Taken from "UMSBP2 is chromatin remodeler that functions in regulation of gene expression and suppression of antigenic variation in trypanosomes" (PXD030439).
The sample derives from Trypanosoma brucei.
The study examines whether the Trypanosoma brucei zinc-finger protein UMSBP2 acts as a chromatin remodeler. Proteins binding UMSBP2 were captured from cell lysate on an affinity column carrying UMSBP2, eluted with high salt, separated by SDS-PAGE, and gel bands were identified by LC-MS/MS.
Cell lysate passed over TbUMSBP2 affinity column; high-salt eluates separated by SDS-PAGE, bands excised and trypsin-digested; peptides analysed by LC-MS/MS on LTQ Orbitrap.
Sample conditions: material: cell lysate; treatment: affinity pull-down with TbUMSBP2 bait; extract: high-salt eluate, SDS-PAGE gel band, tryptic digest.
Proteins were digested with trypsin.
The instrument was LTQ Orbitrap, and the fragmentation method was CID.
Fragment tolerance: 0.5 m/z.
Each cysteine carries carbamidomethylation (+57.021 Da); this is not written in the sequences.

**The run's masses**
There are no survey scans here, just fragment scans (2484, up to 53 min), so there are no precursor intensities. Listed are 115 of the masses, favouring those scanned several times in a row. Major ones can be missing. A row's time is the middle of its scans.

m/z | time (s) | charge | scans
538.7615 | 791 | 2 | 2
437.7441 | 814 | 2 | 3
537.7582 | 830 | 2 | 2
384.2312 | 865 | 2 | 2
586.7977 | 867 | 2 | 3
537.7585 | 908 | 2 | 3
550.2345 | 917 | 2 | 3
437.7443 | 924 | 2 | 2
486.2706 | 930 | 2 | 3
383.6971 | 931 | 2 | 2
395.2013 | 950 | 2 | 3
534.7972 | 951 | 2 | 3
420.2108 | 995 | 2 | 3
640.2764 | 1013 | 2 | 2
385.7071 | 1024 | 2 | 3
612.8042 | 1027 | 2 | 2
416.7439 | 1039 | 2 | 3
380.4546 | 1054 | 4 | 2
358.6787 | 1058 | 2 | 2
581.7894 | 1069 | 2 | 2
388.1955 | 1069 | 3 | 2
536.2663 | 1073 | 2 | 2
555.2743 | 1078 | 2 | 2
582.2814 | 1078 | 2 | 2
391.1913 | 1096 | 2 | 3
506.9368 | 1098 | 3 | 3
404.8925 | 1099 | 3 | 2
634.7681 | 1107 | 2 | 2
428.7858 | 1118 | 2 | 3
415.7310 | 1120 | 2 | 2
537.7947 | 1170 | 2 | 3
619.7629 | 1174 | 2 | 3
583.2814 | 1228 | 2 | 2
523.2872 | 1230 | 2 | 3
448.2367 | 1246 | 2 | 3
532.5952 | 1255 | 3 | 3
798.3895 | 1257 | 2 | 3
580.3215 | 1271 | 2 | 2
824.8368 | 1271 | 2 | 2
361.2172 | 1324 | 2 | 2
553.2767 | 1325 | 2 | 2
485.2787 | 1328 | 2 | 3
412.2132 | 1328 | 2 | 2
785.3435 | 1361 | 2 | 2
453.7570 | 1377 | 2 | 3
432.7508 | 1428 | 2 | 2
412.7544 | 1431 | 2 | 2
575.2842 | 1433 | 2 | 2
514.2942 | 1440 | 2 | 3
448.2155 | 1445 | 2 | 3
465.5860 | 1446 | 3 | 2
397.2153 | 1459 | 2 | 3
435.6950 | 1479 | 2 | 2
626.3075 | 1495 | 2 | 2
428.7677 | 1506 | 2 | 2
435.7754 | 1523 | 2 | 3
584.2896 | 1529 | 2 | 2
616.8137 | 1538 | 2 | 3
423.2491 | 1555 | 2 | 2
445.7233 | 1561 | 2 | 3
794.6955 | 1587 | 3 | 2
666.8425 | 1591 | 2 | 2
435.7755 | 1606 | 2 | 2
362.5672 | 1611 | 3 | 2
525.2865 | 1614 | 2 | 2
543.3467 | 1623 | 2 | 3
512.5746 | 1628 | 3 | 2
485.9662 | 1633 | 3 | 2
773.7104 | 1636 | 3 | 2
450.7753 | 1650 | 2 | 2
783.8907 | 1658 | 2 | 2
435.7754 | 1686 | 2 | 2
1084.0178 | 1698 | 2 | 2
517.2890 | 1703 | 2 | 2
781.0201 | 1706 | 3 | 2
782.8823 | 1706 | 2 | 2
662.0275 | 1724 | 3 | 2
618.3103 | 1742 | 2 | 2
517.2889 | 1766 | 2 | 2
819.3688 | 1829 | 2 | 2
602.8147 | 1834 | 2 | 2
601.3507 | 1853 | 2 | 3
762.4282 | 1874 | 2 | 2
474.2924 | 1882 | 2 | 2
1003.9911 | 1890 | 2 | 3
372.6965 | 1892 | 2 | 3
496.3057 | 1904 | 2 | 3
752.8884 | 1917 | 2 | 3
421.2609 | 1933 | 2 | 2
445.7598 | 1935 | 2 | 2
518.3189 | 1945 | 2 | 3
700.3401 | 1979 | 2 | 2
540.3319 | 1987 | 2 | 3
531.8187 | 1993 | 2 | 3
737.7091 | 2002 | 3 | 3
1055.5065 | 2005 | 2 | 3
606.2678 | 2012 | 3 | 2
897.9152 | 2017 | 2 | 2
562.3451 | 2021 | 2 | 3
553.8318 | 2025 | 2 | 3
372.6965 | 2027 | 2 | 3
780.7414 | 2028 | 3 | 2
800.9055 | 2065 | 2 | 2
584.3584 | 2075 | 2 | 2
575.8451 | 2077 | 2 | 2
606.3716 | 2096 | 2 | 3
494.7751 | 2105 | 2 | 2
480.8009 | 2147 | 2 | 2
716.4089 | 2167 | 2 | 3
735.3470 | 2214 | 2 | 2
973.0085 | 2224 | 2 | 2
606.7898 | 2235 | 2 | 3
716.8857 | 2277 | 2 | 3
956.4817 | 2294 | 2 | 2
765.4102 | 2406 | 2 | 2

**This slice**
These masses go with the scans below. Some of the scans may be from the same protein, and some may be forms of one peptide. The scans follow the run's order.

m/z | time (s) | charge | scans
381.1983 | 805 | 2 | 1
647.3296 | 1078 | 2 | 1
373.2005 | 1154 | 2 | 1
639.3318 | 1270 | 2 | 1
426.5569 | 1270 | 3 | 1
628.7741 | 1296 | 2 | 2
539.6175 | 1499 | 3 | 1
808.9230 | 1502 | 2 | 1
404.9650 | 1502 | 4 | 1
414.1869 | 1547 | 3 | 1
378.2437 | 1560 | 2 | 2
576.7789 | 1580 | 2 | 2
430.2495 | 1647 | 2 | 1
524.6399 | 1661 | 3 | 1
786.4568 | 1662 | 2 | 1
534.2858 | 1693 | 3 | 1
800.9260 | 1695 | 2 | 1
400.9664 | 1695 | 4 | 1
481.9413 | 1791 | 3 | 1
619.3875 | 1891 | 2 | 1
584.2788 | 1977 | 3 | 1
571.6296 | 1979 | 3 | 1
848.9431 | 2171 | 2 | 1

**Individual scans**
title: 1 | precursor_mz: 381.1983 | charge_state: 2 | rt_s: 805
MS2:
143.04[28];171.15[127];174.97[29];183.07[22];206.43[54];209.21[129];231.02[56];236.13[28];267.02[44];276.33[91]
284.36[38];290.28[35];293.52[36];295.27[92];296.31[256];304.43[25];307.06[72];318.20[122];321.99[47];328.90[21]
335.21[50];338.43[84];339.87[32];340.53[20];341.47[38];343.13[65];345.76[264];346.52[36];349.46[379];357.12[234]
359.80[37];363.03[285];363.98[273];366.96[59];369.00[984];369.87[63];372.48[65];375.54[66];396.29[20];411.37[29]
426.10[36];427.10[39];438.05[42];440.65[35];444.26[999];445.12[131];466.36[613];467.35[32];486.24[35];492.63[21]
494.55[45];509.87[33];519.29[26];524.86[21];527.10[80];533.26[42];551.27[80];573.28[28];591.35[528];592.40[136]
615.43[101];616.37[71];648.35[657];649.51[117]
Rank 1: LGM[Oxidation]PAEK (very high)
Fragment ions:
444.26,y4
648.35,y6
591.35,y5
296.31,y5++
592.40,y5 isotope
445.12,y4 isotope
171.15,b2
318.20,b3
649.51,y6 isotope
615.43,b6
276.33,y2
290.28,a3
486.24,b5
573.28,y5-H2O

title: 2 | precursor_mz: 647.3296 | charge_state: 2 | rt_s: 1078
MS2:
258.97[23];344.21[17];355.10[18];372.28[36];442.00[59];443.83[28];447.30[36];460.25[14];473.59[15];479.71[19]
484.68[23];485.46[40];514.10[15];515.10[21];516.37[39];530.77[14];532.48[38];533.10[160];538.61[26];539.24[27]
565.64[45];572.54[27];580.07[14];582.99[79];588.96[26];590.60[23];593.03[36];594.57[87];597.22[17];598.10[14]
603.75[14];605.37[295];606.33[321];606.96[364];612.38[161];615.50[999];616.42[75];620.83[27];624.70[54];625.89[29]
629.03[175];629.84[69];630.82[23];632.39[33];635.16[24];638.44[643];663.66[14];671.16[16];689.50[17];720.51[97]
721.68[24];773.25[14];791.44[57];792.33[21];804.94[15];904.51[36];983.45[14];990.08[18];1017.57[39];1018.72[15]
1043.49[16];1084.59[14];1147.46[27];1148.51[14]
Rank 1: EM[Oxidation]ILADSASGRK (very high)
Fragment ions:
638.44,prec-H2O++
605.37,y6
720.51,y7
582.99,y11++
791.44,y8
1017.57,y10
447.30,y4
372.28,b3-H2O
904.51,y9
721.68,y7 isotope
792.33,y8 isotope
1018.72,y10 isotope

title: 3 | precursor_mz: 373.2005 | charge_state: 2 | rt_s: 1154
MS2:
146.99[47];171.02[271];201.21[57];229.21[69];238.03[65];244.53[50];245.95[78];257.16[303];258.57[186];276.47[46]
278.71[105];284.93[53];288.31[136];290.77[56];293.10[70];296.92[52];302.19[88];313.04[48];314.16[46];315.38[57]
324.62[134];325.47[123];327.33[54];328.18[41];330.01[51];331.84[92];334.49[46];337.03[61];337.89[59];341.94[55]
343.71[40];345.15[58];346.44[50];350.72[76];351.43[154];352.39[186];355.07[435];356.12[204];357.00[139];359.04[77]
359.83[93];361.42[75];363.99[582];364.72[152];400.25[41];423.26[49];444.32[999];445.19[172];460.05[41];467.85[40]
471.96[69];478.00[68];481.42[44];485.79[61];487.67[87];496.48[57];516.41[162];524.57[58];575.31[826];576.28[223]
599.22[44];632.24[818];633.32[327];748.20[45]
Compared with scan 1, the neutral mass is about 16.00 Da lighter. Shared peaks include scan 1's b2 and y4. Moved by the same mass, divided by the ion's charge: that scan's b3 to 302.19, b6 to 599.22, y5 to 575.31, y5++ to 288.31, y6 to 632.24.
Rank 1: LGMPAEK (high)
Fragment ions:
444.32,y4
575.31,y5
632.24,y6
363.99,prec-H2O++
633.32,y6 isotope
171.02,b2
576.28,y5 isotope
445.19,y4 isotope
288.31,y5++
302.19,b3
146.99,y1
599.22,b6

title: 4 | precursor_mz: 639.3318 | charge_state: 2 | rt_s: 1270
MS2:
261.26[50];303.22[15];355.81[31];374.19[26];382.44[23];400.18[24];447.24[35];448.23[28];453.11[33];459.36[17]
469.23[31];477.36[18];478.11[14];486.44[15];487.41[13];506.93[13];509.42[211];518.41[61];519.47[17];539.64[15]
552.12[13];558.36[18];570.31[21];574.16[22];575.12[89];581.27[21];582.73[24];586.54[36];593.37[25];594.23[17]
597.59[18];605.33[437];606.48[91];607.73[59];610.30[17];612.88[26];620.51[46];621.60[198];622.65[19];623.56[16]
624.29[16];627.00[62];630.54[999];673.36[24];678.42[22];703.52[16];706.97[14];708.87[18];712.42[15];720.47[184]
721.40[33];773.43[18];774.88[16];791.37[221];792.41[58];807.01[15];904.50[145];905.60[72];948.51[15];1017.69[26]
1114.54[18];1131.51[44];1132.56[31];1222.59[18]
Relative to scan 2, this peptide measures about 16.00 Da lighter. Shared peaks include that scan's y4, y6, y7, y8, y9 and y10. Shifted by that mass, divided by the ion's charge: scan 2's y11++ to 575.12.
Rank 1: EMILADSASGRK (very high)
Fragment ions:
630.54,prec-H2O++
605.33,y6
791.37,y8
509.42,y10++
720.47,y7
904.50,y9
606.48,y6 isotope
575.12,y11++
905.60,y9 isotope
518.41,y5
792.41,y8 isotope
1131.51,b11
447.24,y4
721.40,y7 isotope
469.23,b4-H2O
1132.56,b11 isotope
1017.69,y10
374.19,b3
673.36,b6
519.47,y5 isotope
303.22,y2

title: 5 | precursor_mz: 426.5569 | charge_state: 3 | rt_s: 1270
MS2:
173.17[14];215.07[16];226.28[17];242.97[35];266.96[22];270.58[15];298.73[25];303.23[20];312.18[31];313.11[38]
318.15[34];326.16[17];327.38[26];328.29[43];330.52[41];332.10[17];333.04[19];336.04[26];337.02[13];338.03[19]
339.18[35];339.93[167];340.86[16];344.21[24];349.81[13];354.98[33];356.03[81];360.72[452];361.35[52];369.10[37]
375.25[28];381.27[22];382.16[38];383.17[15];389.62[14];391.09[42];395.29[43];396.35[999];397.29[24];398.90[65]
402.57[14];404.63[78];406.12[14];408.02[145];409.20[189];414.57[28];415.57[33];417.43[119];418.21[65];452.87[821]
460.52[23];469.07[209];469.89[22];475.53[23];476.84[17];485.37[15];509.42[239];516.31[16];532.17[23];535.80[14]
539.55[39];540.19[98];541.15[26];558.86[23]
Rank 1: EMILADSASGRK (high)
Fragment ions:
396.35,y8++
452.87,y9++
360.72,y7++
509.42,y10++
339.93,y10+++
540.19,b5-H2O
356.03,b3-H2O
541.15,b5-H2O isotope

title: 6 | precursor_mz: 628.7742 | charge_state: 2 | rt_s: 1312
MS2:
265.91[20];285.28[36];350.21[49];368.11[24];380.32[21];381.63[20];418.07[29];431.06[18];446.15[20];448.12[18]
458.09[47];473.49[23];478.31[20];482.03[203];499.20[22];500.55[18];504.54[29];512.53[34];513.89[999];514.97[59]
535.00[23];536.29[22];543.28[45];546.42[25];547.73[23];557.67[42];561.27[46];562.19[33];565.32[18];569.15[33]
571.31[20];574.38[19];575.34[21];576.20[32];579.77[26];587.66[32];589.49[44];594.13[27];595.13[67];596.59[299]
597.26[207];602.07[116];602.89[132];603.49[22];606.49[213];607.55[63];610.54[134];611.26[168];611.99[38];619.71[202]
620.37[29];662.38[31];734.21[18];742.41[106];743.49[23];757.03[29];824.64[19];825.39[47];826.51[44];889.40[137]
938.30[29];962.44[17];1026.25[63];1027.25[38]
Rank 1: TEHM[Oxidation]FFEGSR (very high)
Fragment ions:
513.89,y8++
619.71,prec-H2O++
889.40,y7
742.41,y6
595.13,y5
1026.25,y8
1027.25,y8 isotope
938.30,b7
368.11,b3
743.49,y6 isotope
448.12,y4

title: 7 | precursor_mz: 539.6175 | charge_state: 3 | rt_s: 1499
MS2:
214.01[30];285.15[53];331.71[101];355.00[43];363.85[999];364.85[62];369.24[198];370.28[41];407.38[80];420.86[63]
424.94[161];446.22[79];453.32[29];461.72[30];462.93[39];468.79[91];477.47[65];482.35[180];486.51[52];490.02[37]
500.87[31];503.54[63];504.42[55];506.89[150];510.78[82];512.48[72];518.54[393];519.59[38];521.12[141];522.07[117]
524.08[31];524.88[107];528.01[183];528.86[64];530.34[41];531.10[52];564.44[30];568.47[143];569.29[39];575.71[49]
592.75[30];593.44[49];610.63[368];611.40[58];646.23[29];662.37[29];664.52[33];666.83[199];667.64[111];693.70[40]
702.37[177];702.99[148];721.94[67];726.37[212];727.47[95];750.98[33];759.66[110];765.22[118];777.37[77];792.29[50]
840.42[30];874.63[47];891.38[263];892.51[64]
Rank 1: VNALHELNPM[Oxidation]LGHR (very high)
Fragment ions:
363.85,y6++
610.63,y10++
891.38,b8
726.37,y6
666.83,y11++
369.24,y3
482.35,y4
702.37,y12++
506.89,y13+++
568.47,b10++
759.66,y13++
727.47,y6 isotope
468.79,y12+++ or y8-NH3++
407.38,y10+++
446.22,b8++
777.37,b7
721.94,b13++
477.47,y8++
892.51,b8 isotope
420.86,y7++
285.15,b3
370.28,y3 isotope
840.42,y7
214.01,b2

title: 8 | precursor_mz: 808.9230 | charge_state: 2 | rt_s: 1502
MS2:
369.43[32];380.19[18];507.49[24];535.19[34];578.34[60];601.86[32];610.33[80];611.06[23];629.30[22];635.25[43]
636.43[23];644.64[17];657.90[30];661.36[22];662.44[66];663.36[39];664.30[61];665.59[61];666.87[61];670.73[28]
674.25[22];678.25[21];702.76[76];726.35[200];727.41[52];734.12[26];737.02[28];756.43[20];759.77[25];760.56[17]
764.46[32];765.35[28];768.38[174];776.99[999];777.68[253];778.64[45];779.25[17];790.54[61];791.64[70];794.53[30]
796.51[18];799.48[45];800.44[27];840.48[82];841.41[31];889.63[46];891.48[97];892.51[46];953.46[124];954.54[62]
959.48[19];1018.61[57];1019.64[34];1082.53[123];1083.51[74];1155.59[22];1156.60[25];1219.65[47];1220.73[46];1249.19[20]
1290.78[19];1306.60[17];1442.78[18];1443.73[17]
Same neutral mass as scan 7, at another charge and at about the same time. The peaks in common include that scan's b8, y6, y7, y10++ and y11++.
Rank 1: VNALHELNPM[Oxidation]LGHR (very high)
Fragment ions:
726.35,y6
953.46,y8
1082.53,y9
891.48,b8
840.48,y7
610.33,y10++
1083.51,y9 isotope
954.54,y8 isotope
664.30,b6
666.87,y11++
727.41,y6 isotope
1219.65,y10
892.51,b8 isotope
535.19,b5
841.41,y7 isotope
629.30,y5
380.19,b4-H2O
1442.78,b13
1443.73,b13 isotope

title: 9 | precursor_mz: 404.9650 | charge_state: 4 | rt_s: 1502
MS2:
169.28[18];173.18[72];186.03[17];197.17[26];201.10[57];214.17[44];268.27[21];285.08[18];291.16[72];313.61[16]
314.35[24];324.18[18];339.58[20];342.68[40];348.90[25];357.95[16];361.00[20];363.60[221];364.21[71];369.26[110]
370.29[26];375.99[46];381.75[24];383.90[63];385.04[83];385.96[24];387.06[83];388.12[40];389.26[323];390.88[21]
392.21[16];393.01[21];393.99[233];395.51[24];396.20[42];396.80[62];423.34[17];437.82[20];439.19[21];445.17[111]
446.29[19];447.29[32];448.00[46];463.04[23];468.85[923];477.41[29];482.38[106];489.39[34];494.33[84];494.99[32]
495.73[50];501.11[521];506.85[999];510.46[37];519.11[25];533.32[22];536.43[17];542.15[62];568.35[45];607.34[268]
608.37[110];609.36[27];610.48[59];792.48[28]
Same neutral mass as scan 7, in a different charge state and at about the same time. Shared peaks include that scan's b2, b10++, y3, y4, y6++, y8++, y10++ and y13+++.
Rank 1: VNALHELNPM[Oxidation]LGHR (very high)
Fragment ions:
506.85,y13+++
468.85,y12+++
389.26,b7++
363.60,y6++
445.17,y11+++
369.26,y3
482.38,y4
610.48,y10++
568.35,b10++
214.17,b2
477.41,y8++
370.29,y3 isotope

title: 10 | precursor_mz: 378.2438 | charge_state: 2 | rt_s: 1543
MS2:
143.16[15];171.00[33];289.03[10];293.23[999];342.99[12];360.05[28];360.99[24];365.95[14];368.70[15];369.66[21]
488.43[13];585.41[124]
Rank 1: GLPVTIR (high)
Fragment ions:
293.23,y5++
585.41,y5
171.00,b2
143.16,a2

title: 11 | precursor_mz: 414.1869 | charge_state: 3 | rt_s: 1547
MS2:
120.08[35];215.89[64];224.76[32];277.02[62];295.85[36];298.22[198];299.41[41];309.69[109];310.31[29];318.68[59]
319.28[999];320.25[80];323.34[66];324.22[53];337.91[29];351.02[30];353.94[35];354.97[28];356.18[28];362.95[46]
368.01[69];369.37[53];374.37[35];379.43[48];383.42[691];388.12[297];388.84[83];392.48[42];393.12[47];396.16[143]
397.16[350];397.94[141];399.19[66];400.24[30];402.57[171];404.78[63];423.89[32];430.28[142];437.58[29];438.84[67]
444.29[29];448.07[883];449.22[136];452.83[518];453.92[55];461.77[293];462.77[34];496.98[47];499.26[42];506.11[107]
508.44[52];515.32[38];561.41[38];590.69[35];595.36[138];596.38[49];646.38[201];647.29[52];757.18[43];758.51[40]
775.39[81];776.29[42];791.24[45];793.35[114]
Against scan 6, the neutral mass is about 15.99 Da lighter. Shared peaks include that scan's y4 and y5. Moved by the same mass, divided by the ion's charge: scan 6's y8++ to 506.11.
Rank 1: TEHMFFEGSR (very high)
Fragment ions:
319.28,y3
448.07,y4
452.83,b7-H2O++
397.16,b6++
388.12,b6-H2O++
461.77,b7++
646.38,b5
298.22,y5++
430.28,y4-H2O
595.36,y5
449.22,y4 isotope
793.35,b6
506.11,y8++
775.39,b6-H2O
647.29,b5 isotope
596.38,y5 isotope
776.29,b6-H2O isotope
499.26,b4
120.08,F immonium

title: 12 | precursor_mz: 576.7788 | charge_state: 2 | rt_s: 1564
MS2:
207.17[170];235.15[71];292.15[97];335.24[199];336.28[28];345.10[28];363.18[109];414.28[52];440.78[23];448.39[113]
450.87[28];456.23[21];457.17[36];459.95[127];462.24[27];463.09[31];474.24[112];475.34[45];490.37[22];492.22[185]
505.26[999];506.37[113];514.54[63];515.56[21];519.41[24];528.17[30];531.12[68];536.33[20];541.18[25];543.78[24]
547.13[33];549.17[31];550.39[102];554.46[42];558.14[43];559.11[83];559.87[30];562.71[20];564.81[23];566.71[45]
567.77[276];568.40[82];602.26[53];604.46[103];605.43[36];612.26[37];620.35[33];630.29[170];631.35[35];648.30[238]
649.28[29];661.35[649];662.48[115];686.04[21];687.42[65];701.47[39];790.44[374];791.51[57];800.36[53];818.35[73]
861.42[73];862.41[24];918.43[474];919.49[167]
Rank 1: SFGAEGVGLCR (very high)
Fragment ions:
505.26,y4
661.35,y6
918.43,y9
790.44,y7
567.77,prec-H2O++
648.30,b7
335.24,y2
492.22,b5
207.17,a2
630.29,b7-H2O
919.49,y9 isotope
459.95,y9++
662.48,y6 isotope
448.39,y3
506.37,y4 isotope
474.24,b5-H2O
363.18,b4
604.46,y5
292.15,b3
861.42,y8
818.35,b9
235.15,b2
687.42,b8-H2O
791.51,y7 isotope
800.36,b9-H2O
475.34,b5-H2O isotope
605.43,y5 isotope
631.35,b7-H2O isotope
620.35,a7
549.17,b6
649.28,b7 isotope
345.10,b4-H2O
862.41,y8 isotope

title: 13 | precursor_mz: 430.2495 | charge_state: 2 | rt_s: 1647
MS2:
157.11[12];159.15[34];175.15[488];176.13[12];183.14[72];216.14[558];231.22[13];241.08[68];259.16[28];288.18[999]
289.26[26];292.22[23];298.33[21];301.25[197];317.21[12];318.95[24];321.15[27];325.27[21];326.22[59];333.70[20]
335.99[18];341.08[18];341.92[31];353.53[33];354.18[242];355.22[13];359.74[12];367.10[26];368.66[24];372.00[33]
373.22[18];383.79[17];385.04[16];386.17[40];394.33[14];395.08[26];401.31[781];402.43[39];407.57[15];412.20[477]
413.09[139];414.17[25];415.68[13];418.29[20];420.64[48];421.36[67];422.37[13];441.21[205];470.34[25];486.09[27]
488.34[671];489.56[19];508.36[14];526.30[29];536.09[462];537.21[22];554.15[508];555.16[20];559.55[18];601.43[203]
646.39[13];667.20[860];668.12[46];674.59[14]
Rank 1: EELSLIR (moderate)
Fragment ions:
288.18,y2
401.31,y3
488.34,y4
175.15,y1
354.18,b3-H2O
441.21,b4-H2O
601.43,y5
301.25,y5++
241.08,b2-H2O
402.43,y3 isotope
259.16,b2
470.34,y4-H2O
355.22,b3-H2O isotope

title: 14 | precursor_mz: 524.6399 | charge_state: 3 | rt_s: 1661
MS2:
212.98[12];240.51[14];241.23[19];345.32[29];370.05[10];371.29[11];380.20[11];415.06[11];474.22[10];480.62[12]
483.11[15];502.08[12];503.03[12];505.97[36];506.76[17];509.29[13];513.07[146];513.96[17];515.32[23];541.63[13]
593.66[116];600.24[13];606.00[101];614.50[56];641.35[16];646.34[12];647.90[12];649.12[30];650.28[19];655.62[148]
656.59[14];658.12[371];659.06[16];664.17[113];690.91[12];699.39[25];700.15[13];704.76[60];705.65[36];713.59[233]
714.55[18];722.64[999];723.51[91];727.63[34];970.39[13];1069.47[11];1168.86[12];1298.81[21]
Rank 1: KEELSLIREEVVK (very high)
Fragment ions:
722.64,y12++
658.12,y11++
713.59,b12++ or y12-H2O++
593.66,y10++
664.17,b11++
614.50,b10++
649.12,y11-H2O++
345.32,y3

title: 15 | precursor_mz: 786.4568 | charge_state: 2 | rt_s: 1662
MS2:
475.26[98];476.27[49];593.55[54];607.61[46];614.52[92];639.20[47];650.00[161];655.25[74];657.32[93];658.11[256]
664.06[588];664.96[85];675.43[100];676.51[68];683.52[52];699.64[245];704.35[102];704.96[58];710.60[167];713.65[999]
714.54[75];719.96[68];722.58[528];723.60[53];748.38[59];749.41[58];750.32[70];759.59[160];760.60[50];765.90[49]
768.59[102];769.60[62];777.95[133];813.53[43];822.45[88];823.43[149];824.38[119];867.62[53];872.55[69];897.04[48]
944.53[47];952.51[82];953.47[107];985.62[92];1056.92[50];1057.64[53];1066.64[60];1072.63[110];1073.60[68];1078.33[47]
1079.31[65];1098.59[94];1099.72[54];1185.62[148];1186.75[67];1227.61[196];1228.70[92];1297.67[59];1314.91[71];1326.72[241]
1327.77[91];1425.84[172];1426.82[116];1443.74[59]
Same neutral mass as scan 14, at another charge and at about the same time. Shared peaks include that scan's b10++, b11++, y10++, y11++ and y12++.
Rank 1: KEELSLIREEVVK (very high)
Fragment ions:
713.65,b12++ or y12-H2O++
664.06,b11++
722.58,y12++
658.11,y11++
1326.72,b11
1227.61,b10
1425.84,b12
1185.62,y10
1072.63,y9
1098.59,b9
614.52,b10++
985.62,y8
1228.70,b10 isotope
1327.77,b11 isotope
952.51,b8-NH3
1314.91,y11
872.55,y7
1073.60,y9 isotope
1186.75,y10 isotope
1443.74,y12
1297.67,y11-NH3
1099.72,b9 isotope
593.55,y10++
813.53,b7

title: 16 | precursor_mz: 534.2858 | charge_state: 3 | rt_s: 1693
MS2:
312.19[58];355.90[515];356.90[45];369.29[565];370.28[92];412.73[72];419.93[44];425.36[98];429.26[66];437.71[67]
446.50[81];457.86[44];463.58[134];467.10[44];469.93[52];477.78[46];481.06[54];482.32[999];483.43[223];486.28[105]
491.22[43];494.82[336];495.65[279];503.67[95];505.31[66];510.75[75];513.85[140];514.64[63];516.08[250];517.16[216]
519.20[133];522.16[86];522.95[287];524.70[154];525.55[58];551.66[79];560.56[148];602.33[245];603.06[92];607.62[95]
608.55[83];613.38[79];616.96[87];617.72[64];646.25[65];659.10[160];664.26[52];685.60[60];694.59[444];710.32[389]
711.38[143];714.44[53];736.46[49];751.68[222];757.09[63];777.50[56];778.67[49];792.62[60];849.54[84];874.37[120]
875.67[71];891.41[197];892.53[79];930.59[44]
Compared with scan 7, this peptide measures about 16.00 Da lighter. The peaks in common include scan 7's b7, b8, b8++, y3 and y4. Shifted by that mass, divided by the ion's charge: that scan's b10++ to 560.56, y6 to 710.32, y6++ to 355.90, y7++ to 412.73, y10++ to 602.33.
Rank 1: VNALHELNPMLGHR (very high)
Fragment ions:
482.32,y4
369.29,y3
355.90,y6++
694.59,y12++
710.32,y6
494.82,b9++
602.33,y10++
483.43,y4 isotope
751.68,y13++
891.41,b8
659.10,y11++
560.56,b10++
711.38,y6 isotope
463.58,y12+++
370.28,y3 isotope
616.96,b11++
446.50,b8++
613.38,y5
892.53,b8 isotope
412.73,y7++
312.19,y2
777.50,b7
664.26,b6

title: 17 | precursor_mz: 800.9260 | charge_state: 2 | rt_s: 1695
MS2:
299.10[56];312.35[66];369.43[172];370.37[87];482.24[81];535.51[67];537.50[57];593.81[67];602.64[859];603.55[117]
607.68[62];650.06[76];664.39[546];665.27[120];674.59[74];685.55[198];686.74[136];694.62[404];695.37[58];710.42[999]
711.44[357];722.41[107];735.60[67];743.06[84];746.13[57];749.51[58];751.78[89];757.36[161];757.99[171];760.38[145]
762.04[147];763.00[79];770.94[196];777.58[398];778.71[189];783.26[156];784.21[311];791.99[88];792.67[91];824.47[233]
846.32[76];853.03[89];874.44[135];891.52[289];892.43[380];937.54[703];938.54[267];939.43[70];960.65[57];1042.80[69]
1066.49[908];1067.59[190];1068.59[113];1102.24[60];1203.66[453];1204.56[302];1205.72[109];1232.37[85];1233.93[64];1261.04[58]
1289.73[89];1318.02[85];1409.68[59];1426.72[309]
The same neutral mass as scan 16, at another charge and at about the same time. Recurring here: scan 16's b8, y2, y3, y4, y6, y10++, y12++ and y13++.
Rank 1: VNALHELNPMLGHR (very high)
Fragment ions:
710.42,y6
1066.49,y9
602.64,y10++
937.54,y8
664.39,b6
1203.66,y10
694.62,y12++
777.58,b7
711.44,y6 isotope
1426.72,b13
1204.56,y10 isotope
891.52,b8
938.54,y8 isotope
824.47,y7
685.55,y12-H2O++
1067.59,y9 isotope
778.71,b7 isotope
369.43,y3
760.38,b7-NH3
874.44,b8-NH3
665.27,b6 isotope
1289.73,b12
751.78,y13++
791.99,prec-H2O++
482.24,y4
650.06,y11-H2O++
535.51,b5
312.35,y2
1409.68,b13-NH3
749.51,a7
960.65,a9

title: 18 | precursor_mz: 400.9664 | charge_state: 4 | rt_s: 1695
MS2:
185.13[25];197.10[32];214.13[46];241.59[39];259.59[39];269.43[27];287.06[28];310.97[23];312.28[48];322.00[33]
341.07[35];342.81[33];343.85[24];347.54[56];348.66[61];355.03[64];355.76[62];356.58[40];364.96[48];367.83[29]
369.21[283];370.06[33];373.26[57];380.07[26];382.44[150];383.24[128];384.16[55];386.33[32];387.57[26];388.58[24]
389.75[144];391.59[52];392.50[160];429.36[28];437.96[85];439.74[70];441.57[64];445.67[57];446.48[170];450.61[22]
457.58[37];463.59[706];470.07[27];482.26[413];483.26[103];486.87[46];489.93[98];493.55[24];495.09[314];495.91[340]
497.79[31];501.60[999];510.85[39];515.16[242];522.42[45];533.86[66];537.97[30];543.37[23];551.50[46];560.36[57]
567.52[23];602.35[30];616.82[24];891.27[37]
The same neutral mass as scan 16, in a different charge state and at about the same time. Shared peaks include scan 16's b8++, b9++, y2, y3, y4, y10++ and y12+++.
Rank 1: VNALHELNPMLGHR (very high)
Fragment ions:
501.60,y13+++
463.59,y12+++
482.26,y4
495.09,b9++
369.21,y3
446.48,b8++
483.26,y4 isotope
533.86,y9++
312.28,y2
214.13,b2
370.06,y3 isotope
602.35,y10++

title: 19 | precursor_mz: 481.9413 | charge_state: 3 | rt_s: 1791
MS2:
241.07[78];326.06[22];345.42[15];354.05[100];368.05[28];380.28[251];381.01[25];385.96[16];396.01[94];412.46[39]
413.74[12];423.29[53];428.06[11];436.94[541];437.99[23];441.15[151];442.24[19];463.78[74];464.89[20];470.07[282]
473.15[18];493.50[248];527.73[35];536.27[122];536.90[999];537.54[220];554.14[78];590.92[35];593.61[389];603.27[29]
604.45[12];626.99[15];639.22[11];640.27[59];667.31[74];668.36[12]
Rank 1: EELSLIREEVVK (very high)
Fragment ions:
536.90,y9++
436.94,y7++
593.61,y10++
380.28,y6++
493.50,y8++
441.15,b4-H2O
354.05,b3-H2O
396.01,y10+++
241.07,b2-H2O
667.31,b6-H2O
590.92,b10-H2O++
603.27,y5
442.24,b4-H2O isotope
604.45,y5 isotope
668.36,b6-H2O isotope

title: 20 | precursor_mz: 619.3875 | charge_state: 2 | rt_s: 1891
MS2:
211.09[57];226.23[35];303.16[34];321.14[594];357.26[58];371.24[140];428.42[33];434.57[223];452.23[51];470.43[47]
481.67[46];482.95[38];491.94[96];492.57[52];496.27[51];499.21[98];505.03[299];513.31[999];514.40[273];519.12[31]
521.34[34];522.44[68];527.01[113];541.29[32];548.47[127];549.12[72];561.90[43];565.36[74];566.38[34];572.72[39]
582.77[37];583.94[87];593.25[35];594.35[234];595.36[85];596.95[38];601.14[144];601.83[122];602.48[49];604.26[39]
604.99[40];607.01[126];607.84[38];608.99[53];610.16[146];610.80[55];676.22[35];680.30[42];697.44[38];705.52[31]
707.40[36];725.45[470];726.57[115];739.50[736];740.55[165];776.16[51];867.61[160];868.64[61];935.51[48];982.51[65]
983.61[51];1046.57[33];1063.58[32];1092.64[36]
Rank 1: AALDKLLPIQR (very high)
Fragment ions:
513.31,y4
739.50,y6
725.45,b7
514.40,y4 isotope
594.35,b6-H2O
434.57,y7++
740.55,y6 isotope
867.61,y7
610.16,prec-H2O++
371.24,b4
548.47,y9++
726.57,b7 isotope
499.21,b5
491.94,y8++
583.94,y10++
982.51,y8
868.64,y7 isotope
496.27,y4-NH3
983.61,y8 isotope
935.51,b9
697.44,a7
707.40,b7-H2O
303.16,y2
1046.57,b10-NH3
1063.58,b10

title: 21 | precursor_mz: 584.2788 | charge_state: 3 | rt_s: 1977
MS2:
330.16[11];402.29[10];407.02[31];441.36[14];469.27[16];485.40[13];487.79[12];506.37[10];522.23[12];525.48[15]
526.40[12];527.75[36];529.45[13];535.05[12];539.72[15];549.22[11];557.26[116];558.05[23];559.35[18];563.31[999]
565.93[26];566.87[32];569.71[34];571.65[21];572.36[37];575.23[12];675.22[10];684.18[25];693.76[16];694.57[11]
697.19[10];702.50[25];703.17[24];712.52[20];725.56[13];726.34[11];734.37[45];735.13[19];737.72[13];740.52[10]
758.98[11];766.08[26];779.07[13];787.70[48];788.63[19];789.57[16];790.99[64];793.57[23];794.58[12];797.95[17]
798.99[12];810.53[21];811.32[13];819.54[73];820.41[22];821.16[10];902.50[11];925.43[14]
Rank 1: LGITYPEIYNM[Oxidation]QVR + a calcium ion in place of two protons (+37.947 Da) (site open) (low)
Fragment ions:
819.54,y13++
790.99,y12++
734.37,y11++

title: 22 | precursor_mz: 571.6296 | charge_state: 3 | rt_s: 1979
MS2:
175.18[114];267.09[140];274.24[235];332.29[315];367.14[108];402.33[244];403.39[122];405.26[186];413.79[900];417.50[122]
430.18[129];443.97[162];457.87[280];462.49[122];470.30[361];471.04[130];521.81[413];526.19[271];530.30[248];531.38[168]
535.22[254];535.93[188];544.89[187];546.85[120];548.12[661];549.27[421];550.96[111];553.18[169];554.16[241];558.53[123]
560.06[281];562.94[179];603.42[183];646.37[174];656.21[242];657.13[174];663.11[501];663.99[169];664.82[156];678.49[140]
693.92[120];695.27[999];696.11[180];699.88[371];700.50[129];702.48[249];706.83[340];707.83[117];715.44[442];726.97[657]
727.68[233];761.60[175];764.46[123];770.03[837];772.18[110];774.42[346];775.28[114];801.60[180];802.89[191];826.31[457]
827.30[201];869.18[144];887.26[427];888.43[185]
Rank 1: LGITYPEIYNM[Oxidation]QVR (very high)
Fragment ions:
413.79,y6++
770.03,b13++
548.12,b5
663.11,y5
826.31,y6
715.44,y11++
887.26,b8
470.30,y7++
774.42,b7
332.29,y5++
530.30,b5-H2O
402.33,y3
274.24,y2
827.30,y6 isotope
888.43,b8 isotope
663.99,y5 isotope
175.18,y1
775.28,b7 isotope
772.18,y12++
367.14,b4-H2O

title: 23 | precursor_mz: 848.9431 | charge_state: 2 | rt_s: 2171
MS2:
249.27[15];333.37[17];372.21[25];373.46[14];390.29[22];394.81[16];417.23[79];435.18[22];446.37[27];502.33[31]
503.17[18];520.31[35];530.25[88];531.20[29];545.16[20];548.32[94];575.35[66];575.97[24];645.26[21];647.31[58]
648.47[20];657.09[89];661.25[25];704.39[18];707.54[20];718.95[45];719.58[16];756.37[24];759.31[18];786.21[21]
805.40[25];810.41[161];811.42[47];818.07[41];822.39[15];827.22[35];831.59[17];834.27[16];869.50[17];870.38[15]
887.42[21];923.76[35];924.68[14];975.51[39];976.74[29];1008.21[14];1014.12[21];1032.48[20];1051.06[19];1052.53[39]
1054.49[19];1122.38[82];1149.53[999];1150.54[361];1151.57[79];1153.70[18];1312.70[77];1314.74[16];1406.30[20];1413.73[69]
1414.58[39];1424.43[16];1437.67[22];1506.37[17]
Relative to scan 22, the neutral mass is about 16.00 Da lighter. The peaks in common include that scan's b5 and b8. Shifted by that mass, divided by the ion's charge: scan 22's y5 to 647.31, y6 to 810.41, y11++ to 707.54.
Rank 1: LGITYPEIYNMQVR (very high)
Fragment ions:
1149.53,y9
1150.54,y9 isotope
810.41,y6
548.32,b5
657.09,y10++
530.25,b5-H2O
1312.70,y10
1413.73,y11
575.35,y9++
647.31,y5
811.42,y6 isotope
1052.53,y8
1414.58,y11 isotope
520.31,a5
531.20,b5-H2O isotope
756.37,b7-H2O
887.42,b8
645.26,b6
707.54,y11++
648.47,y5 isotope
869.50,b8-H2O

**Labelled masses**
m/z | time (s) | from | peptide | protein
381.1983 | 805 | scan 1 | LGM[Oxidation]PAEK | Pyruvate, phosphate dikinase (Q385E1)
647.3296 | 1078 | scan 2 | EM[Oxidation]ILADSASGRK | Pyruvate, phosphate dikinase (Q385E1)
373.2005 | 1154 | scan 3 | LGMPAEK | Pyruvate, phosphate dikinase (Q385E1)
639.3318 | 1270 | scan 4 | EMILADSASGRK | Pyruvate, phosphate dikinase (Q385E1)
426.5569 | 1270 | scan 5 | EMILADSASGRK | Pyruvate, phosphate dikinase (Q385E1)
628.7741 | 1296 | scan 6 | TEHM[Oxidation]FFEGSR | Pyruvate, phosphate dikinase (Q385E1)
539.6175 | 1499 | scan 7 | VNALHELNPM[Oxidation]LGHR | Pyruvate, phosphate dikinase (Q385E1)
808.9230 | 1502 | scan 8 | VNALHELNPM[Oxidation]LGHR | Pyruvate, phosphate dikinase (Q385E1)
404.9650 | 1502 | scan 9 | VNALHELNPM[Oxidation]LGHR | Pyruvate, phosphate dikinase (Q385E1)
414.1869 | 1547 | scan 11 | TEHMFFEGSR | Pyruvate, phosphate dikinase (Q385E1)
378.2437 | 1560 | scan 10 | GLPVTIR | Pyruvate, phosphate dikinase (Q385E1)
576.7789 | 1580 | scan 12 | SFGAEGVGLCR | Pyruvate, phosphate dikinase (Q385E1)
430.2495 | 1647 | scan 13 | EELSLIR (uncertain) | Pyruvate, phosphate dikinase (Q385E1), if the peptide is right
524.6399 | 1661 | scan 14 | KEELSLIREEVVK | Pyruvate, phosphate dikinase (Q385E1)
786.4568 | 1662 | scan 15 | KEELSLIREEVVK | Pyruvate, phosphate dikinase (Q385E1)
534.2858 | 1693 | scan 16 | VNALHELNPMLGHR | Pyruvate, phosphate dikinase (Q385E1)
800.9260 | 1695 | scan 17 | VNALHELNPMLGHR | Pyruvate, phosphate dikinase (Q385E1)
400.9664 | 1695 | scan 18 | VNALHELNPMLGHR | Pyruvate, phosphate dikinase (Q385E1)
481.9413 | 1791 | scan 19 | EELSLIREEVVK | Pyruvate, phosphate dikinase (Q385E1)
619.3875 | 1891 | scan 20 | AALDKLLPIQR | Pyruvate, phosphate dikinase (Q385E1)
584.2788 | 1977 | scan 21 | LGITYPEIYNM[Oxidation]QVR + a calcium ion in place of two protons (+37.947 Da) (site open) (only a guess) | Pyruvate, phosphate dikinase (Q385E1), if the peptide is right
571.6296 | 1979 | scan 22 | LGITYPEIYNM[Oxidation]QVR | Pyruvate, phosphate dikinase (Q385E1)
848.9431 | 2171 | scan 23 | LGITYPEIYNMQVR | Pyruvate, phosphate dikinase (Q385E1)

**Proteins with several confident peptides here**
- Scans 1, 2, 3, 4, 5, 6, 7, 8, 9, 10, 11, 12, 14, 15, 16, 17, 18, 19, 20, 22 and 23: 10 peptides of Pyruvate, phosphate dikinase (Tb11.02.4150, Q385E1). These scans cover residues 577-597, 603-625, 637-643, 667-673, 678-691, 695-708 and 736-748 of its 913 residues. Scans 13 and 21 may belong here too.